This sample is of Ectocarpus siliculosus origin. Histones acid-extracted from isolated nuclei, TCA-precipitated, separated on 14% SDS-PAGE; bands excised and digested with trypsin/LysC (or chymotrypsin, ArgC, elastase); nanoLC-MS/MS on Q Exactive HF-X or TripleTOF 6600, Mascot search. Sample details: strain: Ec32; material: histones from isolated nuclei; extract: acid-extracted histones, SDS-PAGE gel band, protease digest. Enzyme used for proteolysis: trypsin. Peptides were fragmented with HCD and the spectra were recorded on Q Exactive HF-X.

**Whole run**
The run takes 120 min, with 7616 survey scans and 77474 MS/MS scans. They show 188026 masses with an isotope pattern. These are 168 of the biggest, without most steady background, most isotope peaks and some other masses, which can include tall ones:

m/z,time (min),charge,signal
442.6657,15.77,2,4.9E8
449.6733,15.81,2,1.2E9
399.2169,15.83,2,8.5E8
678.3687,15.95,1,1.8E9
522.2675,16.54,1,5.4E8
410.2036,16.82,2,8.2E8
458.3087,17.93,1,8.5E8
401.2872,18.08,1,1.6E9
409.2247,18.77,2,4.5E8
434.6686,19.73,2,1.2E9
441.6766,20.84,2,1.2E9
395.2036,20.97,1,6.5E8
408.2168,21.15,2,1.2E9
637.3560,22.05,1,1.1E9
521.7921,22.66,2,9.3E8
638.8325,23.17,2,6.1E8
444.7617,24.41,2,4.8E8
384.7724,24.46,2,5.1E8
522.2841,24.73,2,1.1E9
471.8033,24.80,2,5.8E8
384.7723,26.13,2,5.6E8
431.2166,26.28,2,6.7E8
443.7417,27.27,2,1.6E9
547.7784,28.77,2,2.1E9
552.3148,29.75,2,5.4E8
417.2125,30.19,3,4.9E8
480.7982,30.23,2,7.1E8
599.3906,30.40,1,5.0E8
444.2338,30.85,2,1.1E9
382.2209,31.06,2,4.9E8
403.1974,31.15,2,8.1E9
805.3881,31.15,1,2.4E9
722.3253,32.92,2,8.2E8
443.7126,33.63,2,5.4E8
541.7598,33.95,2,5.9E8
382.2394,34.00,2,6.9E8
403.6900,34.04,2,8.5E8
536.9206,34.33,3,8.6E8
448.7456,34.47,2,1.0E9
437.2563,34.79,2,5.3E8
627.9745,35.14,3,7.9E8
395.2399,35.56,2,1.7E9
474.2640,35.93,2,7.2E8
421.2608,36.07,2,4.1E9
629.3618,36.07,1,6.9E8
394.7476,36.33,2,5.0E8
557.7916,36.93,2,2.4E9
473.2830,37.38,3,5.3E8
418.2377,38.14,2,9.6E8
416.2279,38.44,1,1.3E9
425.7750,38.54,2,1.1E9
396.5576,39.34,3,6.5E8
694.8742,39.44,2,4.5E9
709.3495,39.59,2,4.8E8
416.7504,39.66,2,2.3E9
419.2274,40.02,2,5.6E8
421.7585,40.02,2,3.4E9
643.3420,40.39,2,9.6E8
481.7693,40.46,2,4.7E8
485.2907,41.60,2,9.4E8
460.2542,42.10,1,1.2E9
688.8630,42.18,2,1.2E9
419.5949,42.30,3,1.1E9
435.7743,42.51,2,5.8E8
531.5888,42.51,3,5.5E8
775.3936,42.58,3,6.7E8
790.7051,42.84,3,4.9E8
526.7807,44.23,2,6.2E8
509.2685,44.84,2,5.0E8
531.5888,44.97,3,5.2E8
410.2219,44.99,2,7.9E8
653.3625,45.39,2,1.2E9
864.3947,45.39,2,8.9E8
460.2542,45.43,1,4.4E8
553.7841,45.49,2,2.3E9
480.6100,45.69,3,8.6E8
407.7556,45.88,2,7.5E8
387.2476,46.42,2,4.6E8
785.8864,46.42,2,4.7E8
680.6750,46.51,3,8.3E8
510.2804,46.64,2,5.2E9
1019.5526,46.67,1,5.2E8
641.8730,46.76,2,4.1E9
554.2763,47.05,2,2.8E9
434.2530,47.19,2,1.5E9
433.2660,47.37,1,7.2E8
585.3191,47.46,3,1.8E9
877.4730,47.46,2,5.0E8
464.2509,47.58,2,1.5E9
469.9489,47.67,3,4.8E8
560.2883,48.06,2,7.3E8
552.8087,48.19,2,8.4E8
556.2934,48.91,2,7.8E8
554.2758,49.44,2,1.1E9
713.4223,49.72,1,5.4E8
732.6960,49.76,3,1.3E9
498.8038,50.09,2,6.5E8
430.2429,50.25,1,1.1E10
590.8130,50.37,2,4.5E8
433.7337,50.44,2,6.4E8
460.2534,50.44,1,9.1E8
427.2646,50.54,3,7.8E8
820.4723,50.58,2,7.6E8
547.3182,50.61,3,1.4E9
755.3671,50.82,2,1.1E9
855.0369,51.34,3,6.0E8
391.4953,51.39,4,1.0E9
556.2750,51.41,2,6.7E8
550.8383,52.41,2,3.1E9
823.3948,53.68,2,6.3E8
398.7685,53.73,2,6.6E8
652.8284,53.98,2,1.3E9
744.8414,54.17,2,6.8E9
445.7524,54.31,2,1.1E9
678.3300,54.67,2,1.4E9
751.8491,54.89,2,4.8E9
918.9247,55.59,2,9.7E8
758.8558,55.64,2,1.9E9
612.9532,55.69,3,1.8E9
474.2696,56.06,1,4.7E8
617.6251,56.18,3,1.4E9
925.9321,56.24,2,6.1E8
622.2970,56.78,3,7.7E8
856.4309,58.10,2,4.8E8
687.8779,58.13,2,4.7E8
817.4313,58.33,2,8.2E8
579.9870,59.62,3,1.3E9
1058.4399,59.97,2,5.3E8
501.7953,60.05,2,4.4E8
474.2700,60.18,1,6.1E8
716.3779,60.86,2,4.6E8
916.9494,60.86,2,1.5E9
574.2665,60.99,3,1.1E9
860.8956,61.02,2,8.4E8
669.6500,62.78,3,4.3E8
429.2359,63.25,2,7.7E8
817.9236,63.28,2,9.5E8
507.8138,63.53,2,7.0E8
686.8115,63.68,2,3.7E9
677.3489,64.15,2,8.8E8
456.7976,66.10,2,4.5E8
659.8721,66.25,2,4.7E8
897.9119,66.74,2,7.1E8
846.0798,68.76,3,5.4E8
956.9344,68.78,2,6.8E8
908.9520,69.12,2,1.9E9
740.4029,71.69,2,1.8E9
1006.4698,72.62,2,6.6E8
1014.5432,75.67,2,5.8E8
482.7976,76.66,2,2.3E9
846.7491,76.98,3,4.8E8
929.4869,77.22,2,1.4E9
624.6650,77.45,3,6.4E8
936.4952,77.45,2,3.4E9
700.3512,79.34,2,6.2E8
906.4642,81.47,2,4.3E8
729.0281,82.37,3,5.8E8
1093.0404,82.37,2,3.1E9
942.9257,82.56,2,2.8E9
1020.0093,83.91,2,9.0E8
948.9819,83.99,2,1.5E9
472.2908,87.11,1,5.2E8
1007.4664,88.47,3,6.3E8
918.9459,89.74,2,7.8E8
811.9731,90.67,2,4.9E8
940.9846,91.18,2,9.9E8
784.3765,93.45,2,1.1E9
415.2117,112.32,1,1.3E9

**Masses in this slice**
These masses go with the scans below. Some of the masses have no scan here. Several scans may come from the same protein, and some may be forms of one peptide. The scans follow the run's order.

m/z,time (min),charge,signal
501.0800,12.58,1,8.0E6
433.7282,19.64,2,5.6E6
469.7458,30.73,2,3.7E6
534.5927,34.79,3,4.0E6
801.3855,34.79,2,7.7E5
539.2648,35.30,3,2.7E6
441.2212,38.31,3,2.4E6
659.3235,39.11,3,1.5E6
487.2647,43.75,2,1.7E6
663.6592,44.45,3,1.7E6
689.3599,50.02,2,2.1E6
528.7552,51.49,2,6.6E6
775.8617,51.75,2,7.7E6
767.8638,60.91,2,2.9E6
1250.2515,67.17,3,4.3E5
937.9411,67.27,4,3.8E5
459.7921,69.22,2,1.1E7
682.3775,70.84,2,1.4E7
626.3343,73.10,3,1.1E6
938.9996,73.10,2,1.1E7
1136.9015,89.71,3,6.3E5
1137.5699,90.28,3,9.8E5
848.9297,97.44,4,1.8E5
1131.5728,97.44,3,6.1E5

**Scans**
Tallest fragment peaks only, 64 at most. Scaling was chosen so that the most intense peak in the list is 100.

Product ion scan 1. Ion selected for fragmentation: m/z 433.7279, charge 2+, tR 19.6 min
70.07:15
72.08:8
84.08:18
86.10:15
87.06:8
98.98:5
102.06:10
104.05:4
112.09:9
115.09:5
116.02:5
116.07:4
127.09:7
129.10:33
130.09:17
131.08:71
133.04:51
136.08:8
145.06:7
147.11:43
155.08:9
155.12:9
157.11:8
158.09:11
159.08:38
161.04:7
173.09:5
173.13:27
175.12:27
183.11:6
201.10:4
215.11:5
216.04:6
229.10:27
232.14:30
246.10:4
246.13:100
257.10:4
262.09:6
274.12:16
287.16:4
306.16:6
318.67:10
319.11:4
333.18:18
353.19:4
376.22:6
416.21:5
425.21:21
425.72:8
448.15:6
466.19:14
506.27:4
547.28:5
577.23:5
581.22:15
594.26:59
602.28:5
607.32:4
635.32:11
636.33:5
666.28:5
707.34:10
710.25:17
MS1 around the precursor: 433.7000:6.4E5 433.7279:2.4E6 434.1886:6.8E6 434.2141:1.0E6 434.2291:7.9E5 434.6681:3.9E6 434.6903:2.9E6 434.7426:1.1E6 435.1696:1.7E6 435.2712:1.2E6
Peak labels: {"y1+": 175.12, "y2+": 232.14, "y5+": 547.28, "b4+": 506.27, "b5+": 635.32, "y1-H2O+": 157.11, "y1-NH3+": 158.09, "y2-NH3+": 215.11, "precursor-NH3++": 425.21, "imm. V": 72.08, "imm. E": 102.06, "imm. R-NH3": 112.09, "imm. Y": 136.08}
Best hit: RYSVEGR (60%)
Protein: Soluble NSF Attachment Protein (SNAP) Receptor (SNARE), Vesicle-associated membrane protein (SNR6, D8LQ56), if the peptide is right

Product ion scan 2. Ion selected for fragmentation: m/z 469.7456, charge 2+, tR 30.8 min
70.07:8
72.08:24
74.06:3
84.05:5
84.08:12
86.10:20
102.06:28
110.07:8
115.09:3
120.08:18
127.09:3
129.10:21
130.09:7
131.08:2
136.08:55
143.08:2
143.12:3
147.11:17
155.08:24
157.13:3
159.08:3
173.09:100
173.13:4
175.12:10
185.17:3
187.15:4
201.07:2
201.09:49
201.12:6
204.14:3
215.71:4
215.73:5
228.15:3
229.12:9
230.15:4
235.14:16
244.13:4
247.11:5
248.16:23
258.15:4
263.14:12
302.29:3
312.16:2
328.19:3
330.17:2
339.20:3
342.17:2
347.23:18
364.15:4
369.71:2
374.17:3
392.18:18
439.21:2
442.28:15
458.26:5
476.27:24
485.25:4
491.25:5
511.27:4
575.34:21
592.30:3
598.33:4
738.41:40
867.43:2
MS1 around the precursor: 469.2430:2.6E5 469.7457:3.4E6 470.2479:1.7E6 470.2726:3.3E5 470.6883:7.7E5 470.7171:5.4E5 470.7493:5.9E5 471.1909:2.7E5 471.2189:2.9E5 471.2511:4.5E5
Peak labels: {"y1+": 147.11, "y3+": 347.23, "y4+": 476.27, "y5+": 575.34, "y6+": 738.41, "y6++": 369.71, "b2+": 201.09, "b3+": 364.15, "y1-H2O+": 129.10, "y1-NH3+": 130.09, "y4-H2O+": 458.26, "a2+": 173.09, "int. LS-CO": 173.13, "int. LS": 201.12, "int. VE": 229.12, "int. YV-CO": 235.14, "int. YV": 263.14, "int. EYV-H2O": 374.17, "int. EYV": 392.18, "imm. V": 72.08, "imm. E-H2O": 84.05, "imm. K-NH3": 84.08, "imm. L/I": 86.10, "imm. E": 102.06, "imm. Y": 136.08}
Best hit: AEYVELSK (40%); else AEVYELSK (30%)

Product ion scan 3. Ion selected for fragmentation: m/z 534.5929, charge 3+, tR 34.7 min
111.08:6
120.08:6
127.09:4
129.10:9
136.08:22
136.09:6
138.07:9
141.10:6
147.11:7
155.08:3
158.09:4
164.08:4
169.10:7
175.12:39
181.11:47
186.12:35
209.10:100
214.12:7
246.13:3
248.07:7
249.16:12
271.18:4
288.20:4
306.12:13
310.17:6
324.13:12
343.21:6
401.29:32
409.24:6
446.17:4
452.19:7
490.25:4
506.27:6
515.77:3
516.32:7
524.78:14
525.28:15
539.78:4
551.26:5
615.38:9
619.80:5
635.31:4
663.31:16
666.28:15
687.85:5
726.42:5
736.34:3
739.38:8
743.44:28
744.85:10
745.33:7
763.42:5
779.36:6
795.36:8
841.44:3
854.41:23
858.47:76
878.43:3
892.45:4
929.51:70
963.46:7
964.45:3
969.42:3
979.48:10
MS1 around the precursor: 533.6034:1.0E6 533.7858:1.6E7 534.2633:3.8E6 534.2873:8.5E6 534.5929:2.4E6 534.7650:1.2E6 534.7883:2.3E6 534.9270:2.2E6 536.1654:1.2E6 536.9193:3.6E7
Peak labels: {"y1+": 175.12, "y3+": 343.21, "y4+": 506.27, "y5+": 635.31, "y6+": 763.42, "y7+": 878.43, "y8+": 979.48, "y8++": 490.25, "y9++": 539.78, "y10++": 619.80, "y11++": 663.31, "y12++": 744.85, "y1-NH3+": 158.09, "y12-NH3++": 736.34, "a2+": 249.16, "imm. Y": 136.08}
Best hit: IYSC(+57.02)VTDKEYPAR (99%)
Protein: Soluble NSF Attachment Protein (SNAP) Receptor (SNARE), Vesicle-associated membrane protein (SNR6, D8LQ56)
Likely also present: HADQVDLLR [z=2] - b2+ 209.10, y2+ 288.20, b3+ 324.13, y3+ 401.29, b4+ 452.19, b5+ 551.26, y5+ 615.38, b6+ 666.28, y6+ 743.44, y7+ 858.47, b8+ 892.45, y8+ 929.51

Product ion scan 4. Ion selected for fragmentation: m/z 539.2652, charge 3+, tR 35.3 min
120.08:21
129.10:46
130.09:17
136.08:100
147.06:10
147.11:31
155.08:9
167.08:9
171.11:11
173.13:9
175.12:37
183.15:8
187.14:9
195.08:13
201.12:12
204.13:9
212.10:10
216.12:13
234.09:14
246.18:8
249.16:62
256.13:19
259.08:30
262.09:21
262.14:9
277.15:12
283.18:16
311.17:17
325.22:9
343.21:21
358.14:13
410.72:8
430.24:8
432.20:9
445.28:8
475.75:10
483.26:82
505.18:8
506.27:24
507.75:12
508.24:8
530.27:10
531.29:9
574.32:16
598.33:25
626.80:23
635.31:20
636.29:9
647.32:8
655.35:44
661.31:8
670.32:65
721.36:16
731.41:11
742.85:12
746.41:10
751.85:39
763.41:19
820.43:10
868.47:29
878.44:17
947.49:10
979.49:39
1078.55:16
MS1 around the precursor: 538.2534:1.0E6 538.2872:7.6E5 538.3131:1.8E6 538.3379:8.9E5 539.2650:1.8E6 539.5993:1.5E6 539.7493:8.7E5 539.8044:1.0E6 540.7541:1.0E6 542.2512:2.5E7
Relative to scan 3, this peptide measures about 14.02 Da heavier. The peaks in common include that scan's y1+, y3+, y4+, y5+, y6+, y7+ and y8+. Shifted by that mass, divided by the ion's charge: scan 3's y10++ to 626.80, y11++ to 670.32, y12++ to 751.85.
Peak labels: {"y1+": 175.12, "y3+": 343.21, "y4+": 506.27, "y5+": 635.31, "y6+": 763.41, "y7+": 878.44, "y8+": 979.49, "y9+": 1078.55, "y10++": 626.80, "y11++": 670.32, "y12++": 751.85, "b2+": 277.15, "y11-H2O++": 661.31, "y12-H2O++": 742.85, "a2+": 249.16, "int. VT-CO": 173.13, "int. VT": 201.12, "int. SC(+71.04)-CO": 234.09, "int. SC(+71.04)": 262.09, "imm. Y": 136.08}
Best hit: IYSC(+71.04)VTDKEYPAR (90%)
Protein: Soluble NSF Attachment Protein (SNAP) Receptor (SNARE), Vesicle-associated membrane protein (SNR6, D8LQ56)

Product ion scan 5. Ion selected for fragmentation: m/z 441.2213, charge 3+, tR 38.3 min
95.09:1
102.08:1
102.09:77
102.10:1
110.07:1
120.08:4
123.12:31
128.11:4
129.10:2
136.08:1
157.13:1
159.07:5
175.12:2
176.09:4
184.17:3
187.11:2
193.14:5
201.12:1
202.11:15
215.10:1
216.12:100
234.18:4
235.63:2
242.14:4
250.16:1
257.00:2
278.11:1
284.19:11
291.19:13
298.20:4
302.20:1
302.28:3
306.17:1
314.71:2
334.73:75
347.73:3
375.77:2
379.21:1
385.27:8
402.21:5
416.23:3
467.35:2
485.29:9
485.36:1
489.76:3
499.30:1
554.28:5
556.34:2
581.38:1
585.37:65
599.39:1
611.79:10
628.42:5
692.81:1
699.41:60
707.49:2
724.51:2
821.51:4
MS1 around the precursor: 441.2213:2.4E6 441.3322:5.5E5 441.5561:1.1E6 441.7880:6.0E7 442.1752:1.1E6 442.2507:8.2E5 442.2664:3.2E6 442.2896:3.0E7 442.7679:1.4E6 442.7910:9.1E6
Peak labels: no ion series assigned
Best hit: no reliable match

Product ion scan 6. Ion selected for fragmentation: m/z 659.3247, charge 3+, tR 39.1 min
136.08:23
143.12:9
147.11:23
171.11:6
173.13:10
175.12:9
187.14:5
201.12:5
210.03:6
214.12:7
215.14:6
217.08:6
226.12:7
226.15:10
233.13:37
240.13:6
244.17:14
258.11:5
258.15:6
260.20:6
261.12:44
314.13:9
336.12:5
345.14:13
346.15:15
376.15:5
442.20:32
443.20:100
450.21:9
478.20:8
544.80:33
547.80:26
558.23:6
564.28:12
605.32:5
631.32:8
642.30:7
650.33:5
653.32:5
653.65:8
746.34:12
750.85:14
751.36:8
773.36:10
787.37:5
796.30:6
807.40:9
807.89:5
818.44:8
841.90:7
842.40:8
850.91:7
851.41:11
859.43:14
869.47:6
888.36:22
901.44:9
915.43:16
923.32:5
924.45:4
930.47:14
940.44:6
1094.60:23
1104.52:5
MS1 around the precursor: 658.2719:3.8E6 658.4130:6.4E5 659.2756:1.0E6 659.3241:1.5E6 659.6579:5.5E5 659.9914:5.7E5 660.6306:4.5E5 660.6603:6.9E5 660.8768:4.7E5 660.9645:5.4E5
Peak labels: {"y1+": 147.11, "y5+": 605.32, "y9++": 544.80, "y14+++": 564.28, "b2+": 171.11, "b8+": 888.36, "b13++": 750.85, "b15++": 850.91, "b16++": 915.43, "b15-H2O++": 841.90, "b15-NH3++": 842.40, "a2+": 143.12, "a3+": 258.15, "precursor-H2O+++": 653.32, "precursor-NH3+++": 653.65, "b15++ isotope": 851.41}
Best hit: AVDSREDDDRIVELSEK (90%)
Protein: Uncharacterized protein (Esi_0387_0002, D7FZT4)

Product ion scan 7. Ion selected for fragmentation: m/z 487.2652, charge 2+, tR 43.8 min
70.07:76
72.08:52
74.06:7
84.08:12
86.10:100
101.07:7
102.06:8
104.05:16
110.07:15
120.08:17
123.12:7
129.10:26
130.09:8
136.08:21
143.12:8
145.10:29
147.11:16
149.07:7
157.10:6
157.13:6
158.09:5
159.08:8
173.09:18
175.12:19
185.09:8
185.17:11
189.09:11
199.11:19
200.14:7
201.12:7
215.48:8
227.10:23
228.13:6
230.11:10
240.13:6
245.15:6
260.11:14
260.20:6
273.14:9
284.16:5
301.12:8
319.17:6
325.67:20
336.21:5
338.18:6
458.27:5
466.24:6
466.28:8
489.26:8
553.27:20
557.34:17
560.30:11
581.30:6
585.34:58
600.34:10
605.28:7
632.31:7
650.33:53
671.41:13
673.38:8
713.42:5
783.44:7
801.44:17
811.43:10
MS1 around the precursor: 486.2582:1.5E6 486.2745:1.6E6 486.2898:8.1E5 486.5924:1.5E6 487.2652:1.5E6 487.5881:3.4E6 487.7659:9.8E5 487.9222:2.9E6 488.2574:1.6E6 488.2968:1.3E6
Peak labels: {"y1+": 175.12, "y4+": 489.26, "y5+": 560.30, "y6+": 673.38, "y8+": 801.44, "b2+": 173.09, "b3+": 230.11, "y1-NH3+": 158.09, "a1+": 74.06, "a2+": 145.10, "imm. L/I": 86.10}
Best hit: TAGALAWGAR (99%)
Protein: Uncharacterized protein (Esi_0387_0002, D7FZT4)

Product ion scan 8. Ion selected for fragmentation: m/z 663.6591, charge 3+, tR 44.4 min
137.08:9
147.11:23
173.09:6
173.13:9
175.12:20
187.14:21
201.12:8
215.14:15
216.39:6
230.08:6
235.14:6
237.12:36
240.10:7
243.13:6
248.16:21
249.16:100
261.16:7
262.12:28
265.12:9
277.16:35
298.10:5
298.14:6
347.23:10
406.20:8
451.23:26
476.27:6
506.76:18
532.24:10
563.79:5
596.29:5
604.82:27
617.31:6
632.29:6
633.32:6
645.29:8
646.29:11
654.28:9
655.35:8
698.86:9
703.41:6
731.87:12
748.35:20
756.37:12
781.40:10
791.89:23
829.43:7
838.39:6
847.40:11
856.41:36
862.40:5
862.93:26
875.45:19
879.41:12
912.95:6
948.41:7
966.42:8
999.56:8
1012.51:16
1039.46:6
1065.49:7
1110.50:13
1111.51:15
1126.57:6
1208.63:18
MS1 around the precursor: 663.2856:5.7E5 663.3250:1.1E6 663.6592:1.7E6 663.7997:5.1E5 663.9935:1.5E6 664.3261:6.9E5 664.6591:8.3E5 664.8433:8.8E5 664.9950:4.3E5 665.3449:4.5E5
Peak labels: {"y1+": 147.11, "y2+": 248.16, "y3+": 347.23, "y4+": 476.27, "y9+": 875.45, "y10+": 1012.51, "y10++": 506.76, "y12+": 1208.63, "y12++": 604.82, "y14++": 698.86, "y15++": 756.37, "y16++": 791.89, "y17++": 856.41, "y18++": 912.95, "b2+": 277.16, "b3+": 406.20, "y17-H2O++": 847.40, "a2+": 249.16, "int. VT-CO": 173.13, "int. VT": 201.12, "int. LE-CO": 215.14, "int. GDG": 230.08, "int. LE": 243.13}
Best hit: YLEADSTPVHGDGAVEVTK with an M+1 precursor (99%)
Protein: Uncharacterized protein (Esi_0387_0002, D7FZT4)

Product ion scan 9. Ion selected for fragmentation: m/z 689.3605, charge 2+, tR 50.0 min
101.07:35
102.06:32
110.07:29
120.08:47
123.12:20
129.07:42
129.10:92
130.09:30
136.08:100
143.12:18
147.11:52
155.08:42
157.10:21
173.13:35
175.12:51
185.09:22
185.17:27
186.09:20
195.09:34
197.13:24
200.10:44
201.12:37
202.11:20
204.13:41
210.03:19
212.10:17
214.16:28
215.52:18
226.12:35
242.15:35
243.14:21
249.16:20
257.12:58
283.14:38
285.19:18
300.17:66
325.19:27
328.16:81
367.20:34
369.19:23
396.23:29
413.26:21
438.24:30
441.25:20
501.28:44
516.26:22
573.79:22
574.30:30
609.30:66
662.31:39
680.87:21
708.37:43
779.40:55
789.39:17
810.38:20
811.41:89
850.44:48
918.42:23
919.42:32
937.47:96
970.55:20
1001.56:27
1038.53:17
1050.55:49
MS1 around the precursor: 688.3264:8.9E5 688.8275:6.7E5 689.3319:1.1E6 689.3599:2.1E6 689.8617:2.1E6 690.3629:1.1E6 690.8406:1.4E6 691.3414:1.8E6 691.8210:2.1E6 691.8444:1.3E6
Peak labels: {"y1+": 147.11, "y2+": 204.13, "y3+": 367.20, "y4+": 438.24, "y6+": 609.30, "y7+": 708.37, "y8+": 779.40, "y9+": 850.44, "y10+": 937.47, "y11+": 1050.55, "b2+": 129.07, "b3+": 200.10, "b4+": 257.12, "b5+": 328.16, "b6+": 441.25, "y1-H2O+": 129.10, "y1-NH3+": 130.09, "a2+": 101.07, "a5+": 300.17, "int. GAL": 242.15, "imm. Y": 136.08}
Best hit: GAAGALSAAVGNAYGK (99%)
Protein: Uncharacterized protein (Esi_0387_0002, D7FZT4)

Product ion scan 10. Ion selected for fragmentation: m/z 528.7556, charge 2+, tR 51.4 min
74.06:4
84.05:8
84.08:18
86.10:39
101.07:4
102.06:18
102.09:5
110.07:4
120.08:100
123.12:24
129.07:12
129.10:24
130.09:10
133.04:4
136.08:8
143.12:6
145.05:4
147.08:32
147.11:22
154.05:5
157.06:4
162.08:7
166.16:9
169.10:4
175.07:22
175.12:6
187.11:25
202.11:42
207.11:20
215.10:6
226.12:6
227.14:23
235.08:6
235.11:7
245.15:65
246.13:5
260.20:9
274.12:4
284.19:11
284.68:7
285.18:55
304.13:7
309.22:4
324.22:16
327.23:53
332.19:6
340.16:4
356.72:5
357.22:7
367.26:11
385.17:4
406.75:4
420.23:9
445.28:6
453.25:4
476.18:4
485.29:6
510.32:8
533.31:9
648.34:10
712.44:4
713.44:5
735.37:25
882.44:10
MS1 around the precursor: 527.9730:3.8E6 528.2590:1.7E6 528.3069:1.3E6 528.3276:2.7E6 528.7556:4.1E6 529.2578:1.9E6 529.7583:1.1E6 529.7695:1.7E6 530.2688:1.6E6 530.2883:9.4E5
Peak labels: {"y1+": 147.11, "y2+": 260.20, "y3+": 420.23, "y4+": 533.31, "y5+": 648.34, "y6+": 735.37, "y7+": 882.44, "b2+": 175.07, "y1-H2O+": 129.10, "y1-NH3+": 130.09, "b2-H2O+": 157.06, "b3-H2O+": 304.13, "a2+": 147.08, "imm. K-NH3": 84.08, "imm. L/I": 86.10, "imm. F": 120.08, "imm. C(cam)": 133.04}
Best hit: SSFSDLC(+57.02)IK (99%)
Protein: Soluble NSF Attachment Protein (SNAP) Receptor (SNARE), Vesicle-associated membrane protein (SNR6, D8LQ56)

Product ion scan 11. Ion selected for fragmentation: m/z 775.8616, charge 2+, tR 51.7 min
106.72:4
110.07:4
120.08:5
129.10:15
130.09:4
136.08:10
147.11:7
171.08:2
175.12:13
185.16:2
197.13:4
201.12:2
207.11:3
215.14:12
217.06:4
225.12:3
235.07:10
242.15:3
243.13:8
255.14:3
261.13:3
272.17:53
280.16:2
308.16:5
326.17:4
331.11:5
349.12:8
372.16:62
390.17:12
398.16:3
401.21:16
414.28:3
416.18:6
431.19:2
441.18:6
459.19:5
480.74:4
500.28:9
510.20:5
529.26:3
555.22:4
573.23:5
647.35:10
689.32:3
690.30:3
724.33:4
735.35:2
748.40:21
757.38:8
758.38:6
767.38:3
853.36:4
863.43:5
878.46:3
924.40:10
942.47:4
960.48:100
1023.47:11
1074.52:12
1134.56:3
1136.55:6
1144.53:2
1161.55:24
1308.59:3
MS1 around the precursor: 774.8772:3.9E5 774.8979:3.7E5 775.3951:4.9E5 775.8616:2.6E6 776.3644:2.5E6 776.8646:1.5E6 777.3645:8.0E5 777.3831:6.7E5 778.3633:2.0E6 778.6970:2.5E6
Peak labels: {"y1+": 175.12, "y2+": 272.17, "y3+": 401.21, "y4+": 500.28, "y5+": 647.35, "y6+": 748.40, "y7+": 863.43, "y8+": 960.48, "y8++": 480.74, "y9+": 1074.52, "y10+": 1161.55, "y11+": 1308.59, "b2+": 243.13, "b3+": 390.17, "y2-NH3+": 255.14, "y8-H2O+": 942.47, "y10-NH3+": 1144.53, "b2-H2O+": 225.12, "b3-CH4SO+": 326.17, "b3-H2O+": 372.16, "b4-H2O+": 459.19, "b5-H2O+": 573.23, "a2+": 215.14, "int. M(+15.99)S-H2O": 217.06, "int. M(+15.99)S": 235.07, "int. LM(+15.99)": 261.13, "int. M(+15.99)SN-H2O": 331.11, "int. M(+15.99)SN": 349.12, "int. PDTFVE": 689.32, "imm. F": 120.08}
Best hit: ELM(+15.99)SNPDTFVEPR (99%)
Protein: Soluble NSF Attachment Protein (SNAP) Receptor (SNARE), Vesicle-associated membrane protein (SNR6, D8LQ56)
Likely also present: GDTAAIVAEQNC(+57.02)FR [z=2] - b5+ 416.18, b6+ 529.26, y6+ 853.36, y7+ 924.40, y8+ 1023.47, y9+ 1136.55

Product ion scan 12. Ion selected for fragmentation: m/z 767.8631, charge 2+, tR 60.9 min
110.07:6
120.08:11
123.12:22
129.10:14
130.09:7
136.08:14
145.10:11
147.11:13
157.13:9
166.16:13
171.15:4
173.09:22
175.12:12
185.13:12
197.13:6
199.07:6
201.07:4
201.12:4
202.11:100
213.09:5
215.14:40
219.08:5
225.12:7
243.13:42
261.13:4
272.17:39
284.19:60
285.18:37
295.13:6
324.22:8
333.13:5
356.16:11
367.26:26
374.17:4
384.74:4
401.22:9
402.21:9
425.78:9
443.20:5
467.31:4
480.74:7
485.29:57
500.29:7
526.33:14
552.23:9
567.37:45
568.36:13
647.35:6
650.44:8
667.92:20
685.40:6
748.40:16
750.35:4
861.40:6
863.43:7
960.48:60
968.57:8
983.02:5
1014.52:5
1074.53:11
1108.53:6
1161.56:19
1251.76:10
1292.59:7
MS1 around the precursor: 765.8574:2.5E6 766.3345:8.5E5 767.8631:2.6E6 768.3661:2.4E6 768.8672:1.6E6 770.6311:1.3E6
Compared with scan 11, this peptide measures about 16.00 Da lighter. The peaks in common include scan 11's y4+, y5+, y6+, y7+, y8+, y8++, y9+ and y10+. Moved by the same mass: scan 11's b3+ to 374.17, y11+ to 1292.59.
Peak labels: {"y1+": 175.12, "y2+": 272.17, "y3+": 401.22, "y4+": 500.29, "y5+": 647.35, "y6+": 748.40, "y7+": 863.43, "y8+": 960.48, "y8++": 480.74, "y9+": 1074.53, "y10+": 1161.56, "y11+": 1292.59, "b2+": 243.13, "b3+": 374.17, "b2-H2O+": 225.12, "b3-H2O+": 356.16, "b4-H2O+": 443.20, "a2+": 215.14, "int. MSN": 333.13, "imm. F": 120.08}
Best hit: ELMSNPDTFVEPR (99%)
Protein: Soluble NSF Attachment Protein (SNAP) Receptor (SNARE), Vesicle-associated membrane protein (SNR6, D8LQ56)

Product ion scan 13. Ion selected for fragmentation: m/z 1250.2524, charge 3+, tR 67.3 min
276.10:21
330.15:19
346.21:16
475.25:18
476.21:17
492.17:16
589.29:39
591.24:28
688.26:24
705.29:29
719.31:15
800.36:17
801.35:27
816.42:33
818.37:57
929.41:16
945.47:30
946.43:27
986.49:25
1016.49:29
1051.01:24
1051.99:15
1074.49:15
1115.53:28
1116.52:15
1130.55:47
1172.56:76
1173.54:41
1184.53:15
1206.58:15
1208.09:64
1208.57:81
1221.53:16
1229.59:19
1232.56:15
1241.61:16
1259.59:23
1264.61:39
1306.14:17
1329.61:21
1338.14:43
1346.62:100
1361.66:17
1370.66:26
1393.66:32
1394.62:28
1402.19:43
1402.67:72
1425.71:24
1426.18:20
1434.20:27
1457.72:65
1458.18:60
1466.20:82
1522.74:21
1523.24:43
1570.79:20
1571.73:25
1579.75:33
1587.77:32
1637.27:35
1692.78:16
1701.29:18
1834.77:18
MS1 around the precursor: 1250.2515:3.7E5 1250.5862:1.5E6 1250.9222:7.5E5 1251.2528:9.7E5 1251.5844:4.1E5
Peak labels: {"y3+": 346.21, "y4+": 475.25, "y5+": 589.29, "y7+": 816.42, "y8+": 945.47, "y9+": 1016.49, "y10+": 1130.55, "y11+": 1259.59, "y12+": 1346.62, "y14+": 1587.77, "y17++": 986.49, "y18++": 1051.01, "y19++": 1115.53, "y20++": 1172.56, "y21++": 1208.09, "y22++": 1264.61, "y23++": 1338.14, "y25++": 1466.20, "y26++": 1522.74, "y27++": 1579.75, "y28++": 1637.27, "y29++": 1701.29, "b4+": 476.21, "b5+": 591.24, "b6+": 705.29, "b7+": 818.37, "b8+": 946.43, "b9+": 1074.49, "b10+": 1221.53, "b24++": 1402.67, "y12-NH3+": 1329.61, "y23-CH4SO++": 1306.14, "y25-CH4SO++": 1434.20, "y29-NH3++": 1692.78, "b3-H2O+": 330.15, "b6-NH3+": 688.26, "b7-H2O+": 800.36, "b7-NH3+": 801.35, "b8-NH3+": 929.41, "b24-H2O++": 1393.66, "b25-H2O++": 1458.18, "b27-H2O++": 1571.73, "int. M(+15.99)Q": 276.10, "int. TM(+15.99)QD": 492.17, "y26++ isotope": 1523.24}
Best hit: VTM(+15.99)QDNIQQM(+15.99)LANEERLDQISENAENLNEQAK (99%)
Protein: Soluble NSF Attachment Protein (SNAP) Receptor (SNARE), Vesicle-associated membrane protein (SNR6, D8LQ56)

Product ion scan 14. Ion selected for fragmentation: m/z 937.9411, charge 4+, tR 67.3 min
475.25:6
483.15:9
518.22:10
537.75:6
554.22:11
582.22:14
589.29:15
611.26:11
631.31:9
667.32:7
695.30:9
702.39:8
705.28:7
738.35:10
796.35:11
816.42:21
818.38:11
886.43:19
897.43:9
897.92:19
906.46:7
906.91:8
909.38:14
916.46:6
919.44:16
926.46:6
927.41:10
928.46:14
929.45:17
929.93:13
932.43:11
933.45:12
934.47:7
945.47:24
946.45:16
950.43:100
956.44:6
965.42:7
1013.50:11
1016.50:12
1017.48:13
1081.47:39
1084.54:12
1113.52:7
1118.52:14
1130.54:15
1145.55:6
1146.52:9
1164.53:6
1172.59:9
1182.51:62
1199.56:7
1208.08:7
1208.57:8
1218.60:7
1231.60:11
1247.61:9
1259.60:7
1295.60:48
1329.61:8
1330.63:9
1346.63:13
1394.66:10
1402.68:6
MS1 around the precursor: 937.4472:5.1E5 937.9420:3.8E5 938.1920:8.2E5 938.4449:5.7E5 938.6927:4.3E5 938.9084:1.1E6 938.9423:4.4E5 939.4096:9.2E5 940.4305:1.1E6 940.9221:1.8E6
The same neutral mass as scan 13, in a different charge state and at about the same time. The peaks in common include that scan's y5+, y7+, y8+, y9+, y10+, y11+, y12+ and y21++.
Peak labels: {"y4+": 475.25, "y5+": 589.29, "y6+": 702.39, "y7+": 816.42, "y8+": 945.47, "y9+": 1016.50, "y10+": 1130.54, "y11+": 1259.60, "y12+": 1346.63, "y21++": 1208.08, "b6+": 705.28, "b7+": 818.38, "b19++": 1145.55, "y10-NH3+": 1113.52, "y12-NH3+": 1329.61, "y21-NH3++": 1199.56, "precursor-H2O++++": 933.45}
Best hit: VTM(+15.99)QDNIQQM(+15.99)LANEERLDQISENAENLNEQAK (90%)
Protein: Soluble NSF Attachment Protein (SNAP) Receptor (SNARE), Vesicle-associated membrane protein (SNR6, D8LQ56)

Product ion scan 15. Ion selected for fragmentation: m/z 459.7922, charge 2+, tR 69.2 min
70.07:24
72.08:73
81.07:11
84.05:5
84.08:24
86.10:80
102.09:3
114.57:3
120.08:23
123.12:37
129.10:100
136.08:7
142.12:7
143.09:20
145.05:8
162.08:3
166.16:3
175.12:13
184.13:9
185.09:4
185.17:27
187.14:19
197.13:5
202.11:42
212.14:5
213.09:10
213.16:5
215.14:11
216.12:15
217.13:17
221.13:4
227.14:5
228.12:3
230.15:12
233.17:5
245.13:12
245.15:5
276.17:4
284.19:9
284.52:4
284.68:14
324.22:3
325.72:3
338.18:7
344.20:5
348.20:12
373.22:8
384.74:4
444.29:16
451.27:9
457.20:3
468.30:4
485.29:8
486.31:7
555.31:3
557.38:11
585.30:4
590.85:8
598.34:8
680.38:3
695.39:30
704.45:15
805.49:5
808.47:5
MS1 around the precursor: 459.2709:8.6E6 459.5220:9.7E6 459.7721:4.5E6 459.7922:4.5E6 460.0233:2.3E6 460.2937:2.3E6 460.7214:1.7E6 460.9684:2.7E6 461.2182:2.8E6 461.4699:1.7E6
Peak labels: {"y1+": 175.12, "y4+": 444.29, "y5+": 557.38, "y6+": 704.45, "y7+": 805.49, "b2+": 215.14, "b2-H2O+": 197.13, "b3-H2O+": 344.20, "a2+": 187.14, "imm. V": 72.08, "imm. L/I": 86.10, "imm. F": 120.08}
Best hit: ITFLGVIR (99%)
Protein: Soluble NSF Attachment Protein (SNAP) Receptor (SNARE), Vesicle-associated membrane protein (SNR6, D8LQ56)
Likely also present: VLTKPDPFKLPFIYR [z=4] - b2+ 213.16, y2+ 338.18, y3+ 451.27, y4+ 598.34, y5+ 695.39, y6+ 808.47

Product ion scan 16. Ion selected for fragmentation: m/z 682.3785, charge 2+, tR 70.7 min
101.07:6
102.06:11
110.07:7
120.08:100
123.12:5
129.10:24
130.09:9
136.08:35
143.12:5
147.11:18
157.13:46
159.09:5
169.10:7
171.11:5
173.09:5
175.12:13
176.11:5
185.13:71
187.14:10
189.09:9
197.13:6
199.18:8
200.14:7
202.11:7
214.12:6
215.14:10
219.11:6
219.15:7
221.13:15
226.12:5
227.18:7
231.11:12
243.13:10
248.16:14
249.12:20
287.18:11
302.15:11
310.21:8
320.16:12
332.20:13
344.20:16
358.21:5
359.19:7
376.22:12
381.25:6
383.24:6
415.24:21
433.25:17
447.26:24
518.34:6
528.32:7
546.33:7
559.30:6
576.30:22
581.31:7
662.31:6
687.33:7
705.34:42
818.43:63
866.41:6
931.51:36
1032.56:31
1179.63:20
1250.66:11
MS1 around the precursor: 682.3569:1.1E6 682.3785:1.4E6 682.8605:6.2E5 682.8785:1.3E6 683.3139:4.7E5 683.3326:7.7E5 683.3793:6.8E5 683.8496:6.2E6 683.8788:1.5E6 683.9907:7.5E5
Peak labels: {"y1+": 147.11, "y2+": 248.16, "y3+": 376.22, "y4+": 447.26, "y5+": 576.30, "y6+": 705.34, "y7+": 818.43, "y8+": 931.51, "y9+": 1032.56, "y10+": 1179.63, "y11+": 1250.66, "b2+": 185.13, "b3+": 332.20, "b4+": 433.25, "b5+": 546.33, "y1-H2O+": 129.10, "y1-NH3+": 130.09, "y3-H2O+": 358.21, "y3-NH3+": 359.19, "y6-H2O+": 687.33, "y10-H2O++": 581.31, "b4-H2O+": 415.24, "b5-H2O+": 528.32, "a2+": 157.13, "a5+": 518.34, "int. TL-CO": 187.14, "int. TL-H2O": 197.13, "int. LL-CO": 199.18, "int. TL": 215.14, "int. AF": 219.11, "int. FT-CO": 221.13, "int. LL": 227.18, "int. FT-H2O": 231.11, "int. LE": 243.13, "int. FT": 249.12, "int. AFT-H2O": 302.15, "int. AFT": 320.16, "imm. Q": 101.07, "imm. E": 102.06, "imm. F": 120.08}
Best hit: IAFTLLEEAQTK (99%)
Protein: Soluble NSF Attachment Protein (SNAP) Receptor (SNARE), Vesicle-associated membrane protein (SNR6, D8LQ56)

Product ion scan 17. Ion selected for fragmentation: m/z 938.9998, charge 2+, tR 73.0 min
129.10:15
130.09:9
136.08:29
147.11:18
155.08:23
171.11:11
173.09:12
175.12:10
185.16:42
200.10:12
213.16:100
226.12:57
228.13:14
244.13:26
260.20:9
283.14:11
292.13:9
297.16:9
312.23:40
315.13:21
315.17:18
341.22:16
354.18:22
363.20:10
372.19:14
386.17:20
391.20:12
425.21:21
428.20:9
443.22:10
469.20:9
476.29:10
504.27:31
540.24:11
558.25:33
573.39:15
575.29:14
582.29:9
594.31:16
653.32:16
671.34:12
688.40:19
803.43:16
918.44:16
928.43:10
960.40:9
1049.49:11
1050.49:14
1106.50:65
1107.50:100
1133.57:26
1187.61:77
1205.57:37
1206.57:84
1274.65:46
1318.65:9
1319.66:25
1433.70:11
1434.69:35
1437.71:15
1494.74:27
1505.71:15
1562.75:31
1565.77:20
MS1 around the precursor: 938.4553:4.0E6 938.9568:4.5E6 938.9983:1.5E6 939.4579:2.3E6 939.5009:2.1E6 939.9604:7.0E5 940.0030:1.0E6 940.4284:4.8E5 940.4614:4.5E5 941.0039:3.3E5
Peak labels: {"y1+": 147.11, "y2+": 260.20, "y5+": 573.39, "y11+": 1187.61, "y11++": 594.31, "y12+": 1274.65, "y13+": 1437.71, "y14+": 1494.74, "y15+": 1565.77, "b2+": 213.16, "b3+": 312.23, "y1-H2O+": 129.10, "y1-NH3+": 130.09, "a2+": 185.16, "int. VAG": 228.13, "int. AGY": 292.13, "int. LVAG": 341.22, "int. VAGY": 391.20, "imm. Y": 136.08}
Best hit: VLVAGYSPSEADDSLIIK (99%)
Protein: Soluble NSF Attachment Protein (SNAP) Receptor (SNARE), Vesicle-associated membrane protein (SNR6, D8LQ56)

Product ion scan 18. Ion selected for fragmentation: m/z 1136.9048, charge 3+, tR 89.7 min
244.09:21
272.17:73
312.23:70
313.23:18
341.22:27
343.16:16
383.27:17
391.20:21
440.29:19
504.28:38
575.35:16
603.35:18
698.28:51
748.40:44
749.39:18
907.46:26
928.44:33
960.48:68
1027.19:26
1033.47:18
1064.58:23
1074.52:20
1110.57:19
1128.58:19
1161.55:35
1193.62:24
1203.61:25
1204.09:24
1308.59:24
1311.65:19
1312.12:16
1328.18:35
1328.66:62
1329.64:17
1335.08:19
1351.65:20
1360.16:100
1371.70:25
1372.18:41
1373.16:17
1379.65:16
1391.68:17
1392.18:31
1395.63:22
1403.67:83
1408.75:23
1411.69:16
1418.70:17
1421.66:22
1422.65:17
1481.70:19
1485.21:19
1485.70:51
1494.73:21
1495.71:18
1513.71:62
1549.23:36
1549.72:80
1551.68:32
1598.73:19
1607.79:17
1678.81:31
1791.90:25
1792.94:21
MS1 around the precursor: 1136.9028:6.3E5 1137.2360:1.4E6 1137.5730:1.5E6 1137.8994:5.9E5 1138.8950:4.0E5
Against scan 11, this peptide measures about 1857.98 Da heavier. Shared peaks include that scan's y2+, y6+, y8+, y9+, y10+ and y11+.
Peak labels: {"y2+": 272.17, "y6+": 748.40, "y8+": 960.48, "y9+": 1074.52, "y10+": 1161.55, "y11+": 1308.59, "y12+": 1421.66, "y14+": 1678.81, "y15+": 1791.90, "y19++": 1110.57, "y21++": 1203.61, "y23++": 1311.65, "y24++": 1360.16, "y25++": 1403.67, "y26++": 1485.21, "y27++": 1513.71, "y28++": 1549.23, "b3+": 312.23, "b4+": 383.27, "b5+": 440.29, "b6+": 603.35, "y24-NH3++": 1351.65, "b26-NH3++": 1373.16, "a6+": 575.35, "int. LVAG": 341.22, "int. VAGY": 391.20, "y28++ isotope": 1549.72}
Best hit: VLVAGYSPSEADDSLIIKELM(+15.99)SNPDTFVEPR (99%)
Protein: Soluble NSF Attachment Protein (SNAP) Receptor (SNARE), Vesicle-associated membrane protein (SNR6, D8LQ56)

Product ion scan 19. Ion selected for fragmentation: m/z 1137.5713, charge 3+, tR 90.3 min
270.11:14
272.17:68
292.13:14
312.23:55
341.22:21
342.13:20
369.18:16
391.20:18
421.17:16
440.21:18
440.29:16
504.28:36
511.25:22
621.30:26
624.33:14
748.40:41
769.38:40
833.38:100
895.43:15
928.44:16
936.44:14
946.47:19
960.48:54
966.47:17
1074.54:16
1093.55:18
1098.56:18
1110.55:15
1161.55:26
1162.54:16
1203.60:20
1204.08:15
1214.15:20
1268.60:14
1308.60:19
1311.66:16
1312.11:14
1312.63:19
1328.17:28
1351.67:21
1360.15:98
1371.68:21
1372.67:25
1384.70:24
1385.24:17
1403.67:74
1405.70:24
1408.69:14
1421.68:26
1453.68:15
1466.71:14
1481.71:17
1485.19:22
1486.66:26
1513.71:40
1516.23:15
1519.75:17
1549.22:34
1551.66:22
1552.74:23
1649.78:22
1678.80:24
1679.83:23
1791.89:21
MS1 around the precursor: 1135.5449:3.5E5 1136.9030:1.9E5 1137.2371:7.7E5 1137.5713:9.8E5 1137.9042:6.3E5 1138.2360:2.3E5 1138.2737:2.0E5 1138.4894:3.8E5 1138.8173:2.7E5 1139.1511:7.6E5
Peak labels: {"y2+": 272.17, "y6+": 748.40, "y8+": 960.48, "y10+": 1161.55, "y11+": 1308.60, "y12+": 1421.68, "y14+": 1678.80, "y15+": 1791.89, "y19++": 1110.55, "y21++": 1203.60, "y23++": 1311.66, "y24++": 1360.15, "y25++": 1403.67, "y26++": 1485.19, "y27++": 1513.71, "y28++": 1549.22, "b3+": 312.23, "b5+": 440.29, "b11+": 1074.54, "y24-CH4SO++": 1328.17, "y24-NH3++": 1351.67, "y27-CH4SO++": 1481.71, "b26-H2O++": 1372.67, "int. AGY": 292.13, "int. LVAG": 341.22, "int. VAGY": 391.20}
Best hit: VLVAGYSPSEADDSLIIKELM(+15.99)SNPDTFVEPR with an M+2 precursor (99%)
Protein: Soluble NSF Attachment Protein (SNAP) Receptor (SNARE), Vesicle-associated membrane protein (SNR6, D8LQ56)

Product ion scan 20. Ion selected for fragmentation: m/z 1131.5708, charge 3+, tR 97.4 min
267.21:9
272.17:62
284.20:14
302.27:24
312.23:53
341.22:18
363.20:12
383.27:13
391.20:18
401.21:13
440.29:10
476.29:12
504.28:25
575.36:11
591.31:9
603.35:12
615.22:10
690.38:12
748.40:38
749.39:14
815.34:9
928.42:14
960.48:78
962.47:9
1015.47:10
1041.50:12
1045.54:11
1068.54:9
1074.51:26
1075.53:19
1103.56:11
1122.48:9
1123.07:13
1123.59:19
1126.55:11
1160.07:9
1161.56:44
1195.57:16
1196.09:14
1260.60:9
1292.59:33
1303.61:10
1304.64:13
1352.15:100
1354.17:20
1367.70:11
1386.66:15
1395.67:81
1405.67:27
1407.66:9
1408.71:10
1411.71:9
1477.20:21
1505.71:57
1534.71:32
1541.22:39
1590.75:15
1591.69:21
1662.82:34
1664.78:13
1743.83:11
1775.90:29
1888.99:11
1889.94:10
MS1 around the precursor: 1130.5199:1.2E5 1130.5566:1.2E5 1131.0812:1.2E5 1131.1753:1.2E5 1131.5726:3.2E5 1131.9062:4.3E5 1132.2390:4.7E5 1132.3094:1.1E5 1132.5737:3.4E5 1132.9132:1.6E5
Against scan 18, the neutral mass is about 16.00 Da lighter. Recurring here: that scan's b4+, b5+, b6+, y2+, y6+, y8+, y9+ and y10+. Moved by the same mass, divided by the ion's charge: that scan's y11+ to 1292.59, y12+ to 1405.67, y14+ to 1662.82, y15+ to 1775.90, y24++ to 1352.15.
Peak labels: {"y2+": 272.17, "y3+": 401.21, "y6+": 748.40, "y8+": 960.48, "y9+": 1074.51, "y10+": 1161.56, "y11+": 1292.59, "y12+": 1405.67, "y13+": 1534.71, "y14+": 1662.82, "y15+": 1775.90, "y16+": 1888.99, "y24++": 1352.15, "y25++": 1395.67, "y26++": 1477.20, "y27++": 1505.71, "y28++": 1541.22, "y29++": 1590.75, "b3+": 312.23, "b4+": 383.27, "b5+": 440.29, "b6+": 603.35, "b7+": 690.38, "b22++": 1160.07, "y25-H2O++": 1386.66, "int. LVA": 284.20, "int. LVAG": 341.22, "int. VAGY": 391.20, "int. PSEADD": 615.22}
Best hit: VLVAGYSPSEADDSLIIKELMSNPDTFVEPR (99%)
Protein: Soluble NSF Attachment Protein (SNAP) Receptor (SNARE), Vesicle-associated membrane protein (SNR6, D8LQ56)

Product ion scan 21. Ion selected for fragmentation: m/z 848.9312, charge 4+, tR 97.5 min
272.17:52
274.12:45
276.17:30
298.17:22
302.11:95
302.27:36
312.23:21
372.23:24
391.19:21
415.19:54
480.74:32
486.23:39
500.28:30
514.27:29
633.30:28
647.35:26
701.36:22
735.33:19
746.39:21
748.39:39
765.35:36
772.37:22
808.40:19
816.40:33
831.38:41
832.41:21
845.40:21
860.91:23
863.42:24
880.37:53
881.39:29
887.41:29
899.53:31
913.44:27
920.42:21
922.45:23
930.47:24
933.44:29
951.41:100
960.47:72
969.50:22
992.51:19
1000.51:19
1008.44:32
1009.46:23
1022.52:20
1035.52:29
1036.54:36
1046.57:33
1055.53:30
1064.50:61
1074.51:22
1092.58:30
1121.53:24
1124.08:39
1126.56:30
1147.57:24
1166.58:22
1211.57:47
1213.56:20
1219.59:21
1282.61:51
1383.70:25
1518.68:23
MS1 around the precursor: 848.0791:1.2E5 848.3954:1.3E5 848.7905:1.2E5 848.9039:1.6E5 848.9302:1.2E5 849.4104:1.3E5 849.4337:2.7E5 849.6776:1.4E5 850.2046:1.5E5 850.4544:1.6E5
The same neutral mass as scan 20, at another charge and at about the same time. The peaks in common include scan 20's b3+, y2+, y6+, y8+ and y9+.
Peak labels: {"y2+": 272.17, "y4+": 500.28, "y5+": 647.35, "y6+": 748.39, "y7+": 863.42, "y8+": 960.47, "y8++": 480.74, "y9+": 1074.51, "b3+": 312.23, "y7-H2O+": 845.40, "y17-H2O++": 992.51, "y18-NH3++": 1036.54}
Best hit: VLVAGYSPSEADDSLIIKELMSNPDTFVEPR (90%)
Protein: Soluble NSF Attachment Protein (SNAP) Receptor (SNARE), Vesicle-associated membrane protein (SNR6, D8LQ56)

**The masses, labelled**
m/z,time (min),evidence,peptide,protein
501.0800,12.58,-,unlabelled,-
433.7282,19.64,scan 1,RYSVEGR (uncertain),"SNR6, if the peptide is right"
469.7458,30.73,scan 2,AEYVELSK (only a guess),-
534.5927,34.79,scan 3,IYSC(+57.02)VTDKEYPAR,SNR6
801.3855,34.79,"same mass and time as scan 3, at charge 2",IYSC(+57.02)VTDKEYPAR,SNR6
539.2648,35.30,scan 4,IYSC(+71.04)VTDKEYPAR,SNR6
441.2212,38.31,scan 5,unlabelled,-
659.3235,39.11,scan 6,AVDSREDDDRIVELSEK,Uncharacterized protein (D7FZT4)
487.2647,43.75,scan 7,TAGALAWGAR,Uncharacterized protein (D7FZT4)
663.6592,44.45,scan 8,YLEADSTPVHGDGAVEVTK with an M+1 precursor,Uncharacterized protein (D7FZT4)
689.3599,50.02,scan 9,GAAGALSAAVGNAYGK,Uncharacterized protein (D7FZT4)
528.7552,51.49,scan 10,SSFSDLC(+57.02)IK,SNR6
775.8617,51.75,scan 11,ELM(+15.99)SNPDTFVEPR,SNR6
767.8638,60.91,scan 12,ELMSNPDTFVEPR,SNR6
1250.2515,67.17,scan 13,VTM(+15.99)QDNIQQM(+15.99)LANEERLDQISENAENLNEQAK,SNR6
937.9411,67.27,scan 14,VTM(+15.99)QDNIQQM(+15.99)LANEERLDQISENAENLNEQAK,SNR6
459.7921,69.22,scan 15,ITFLGVIR,SNR6
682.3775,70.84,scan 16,IAFTLLEEAQTK,SNR6
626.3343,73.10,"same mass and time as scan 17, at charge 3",VLVAGYSPSEADDSLIIK,SNR6
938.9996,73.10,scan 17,VLVAGYSPSEADDSLIIK,SNR6
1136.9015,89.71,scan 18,VLVAGYSPSEADDSLIIKELM(+15.99)SNPDTFVEPR,SNR6
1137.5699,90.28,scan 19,VLVAGYSPSEADDSLIIKELM(+15.99)SNPDTFVEPR with an M+2 precursor,SNR6
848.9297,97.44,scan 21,VLVAGYSPSEADDSLIIKELMSNPDTFVEPR,SNR6
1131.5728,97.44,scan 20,VLVAGYSPSEADDSLIIKELMSNPDTFVEPR,SNR6

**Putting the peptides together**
- Scans 3, 4, 10, 11, 12, 13, 14, 15, 16, 17, 18, 19, 20 and 21: 8 peptides of Soluble NSF Attachment Protein (SNAP) Receptor (SNARE), Vesicle-associated membrane protein (SNR6, D8LQ56). These scans cover residues 5-12, 17-47, 69-93, 116-124 and 146-177 of its 225 residues. Scan 1 may belong here too.
- Scans 6, 7, 8 and 9: 4 peptides of Uncharacterized protein (Esi_0387_0002, D7FZT4). These scans cover residues 319-337, 347-363, 427-442 and 445-454 of its 475 residues.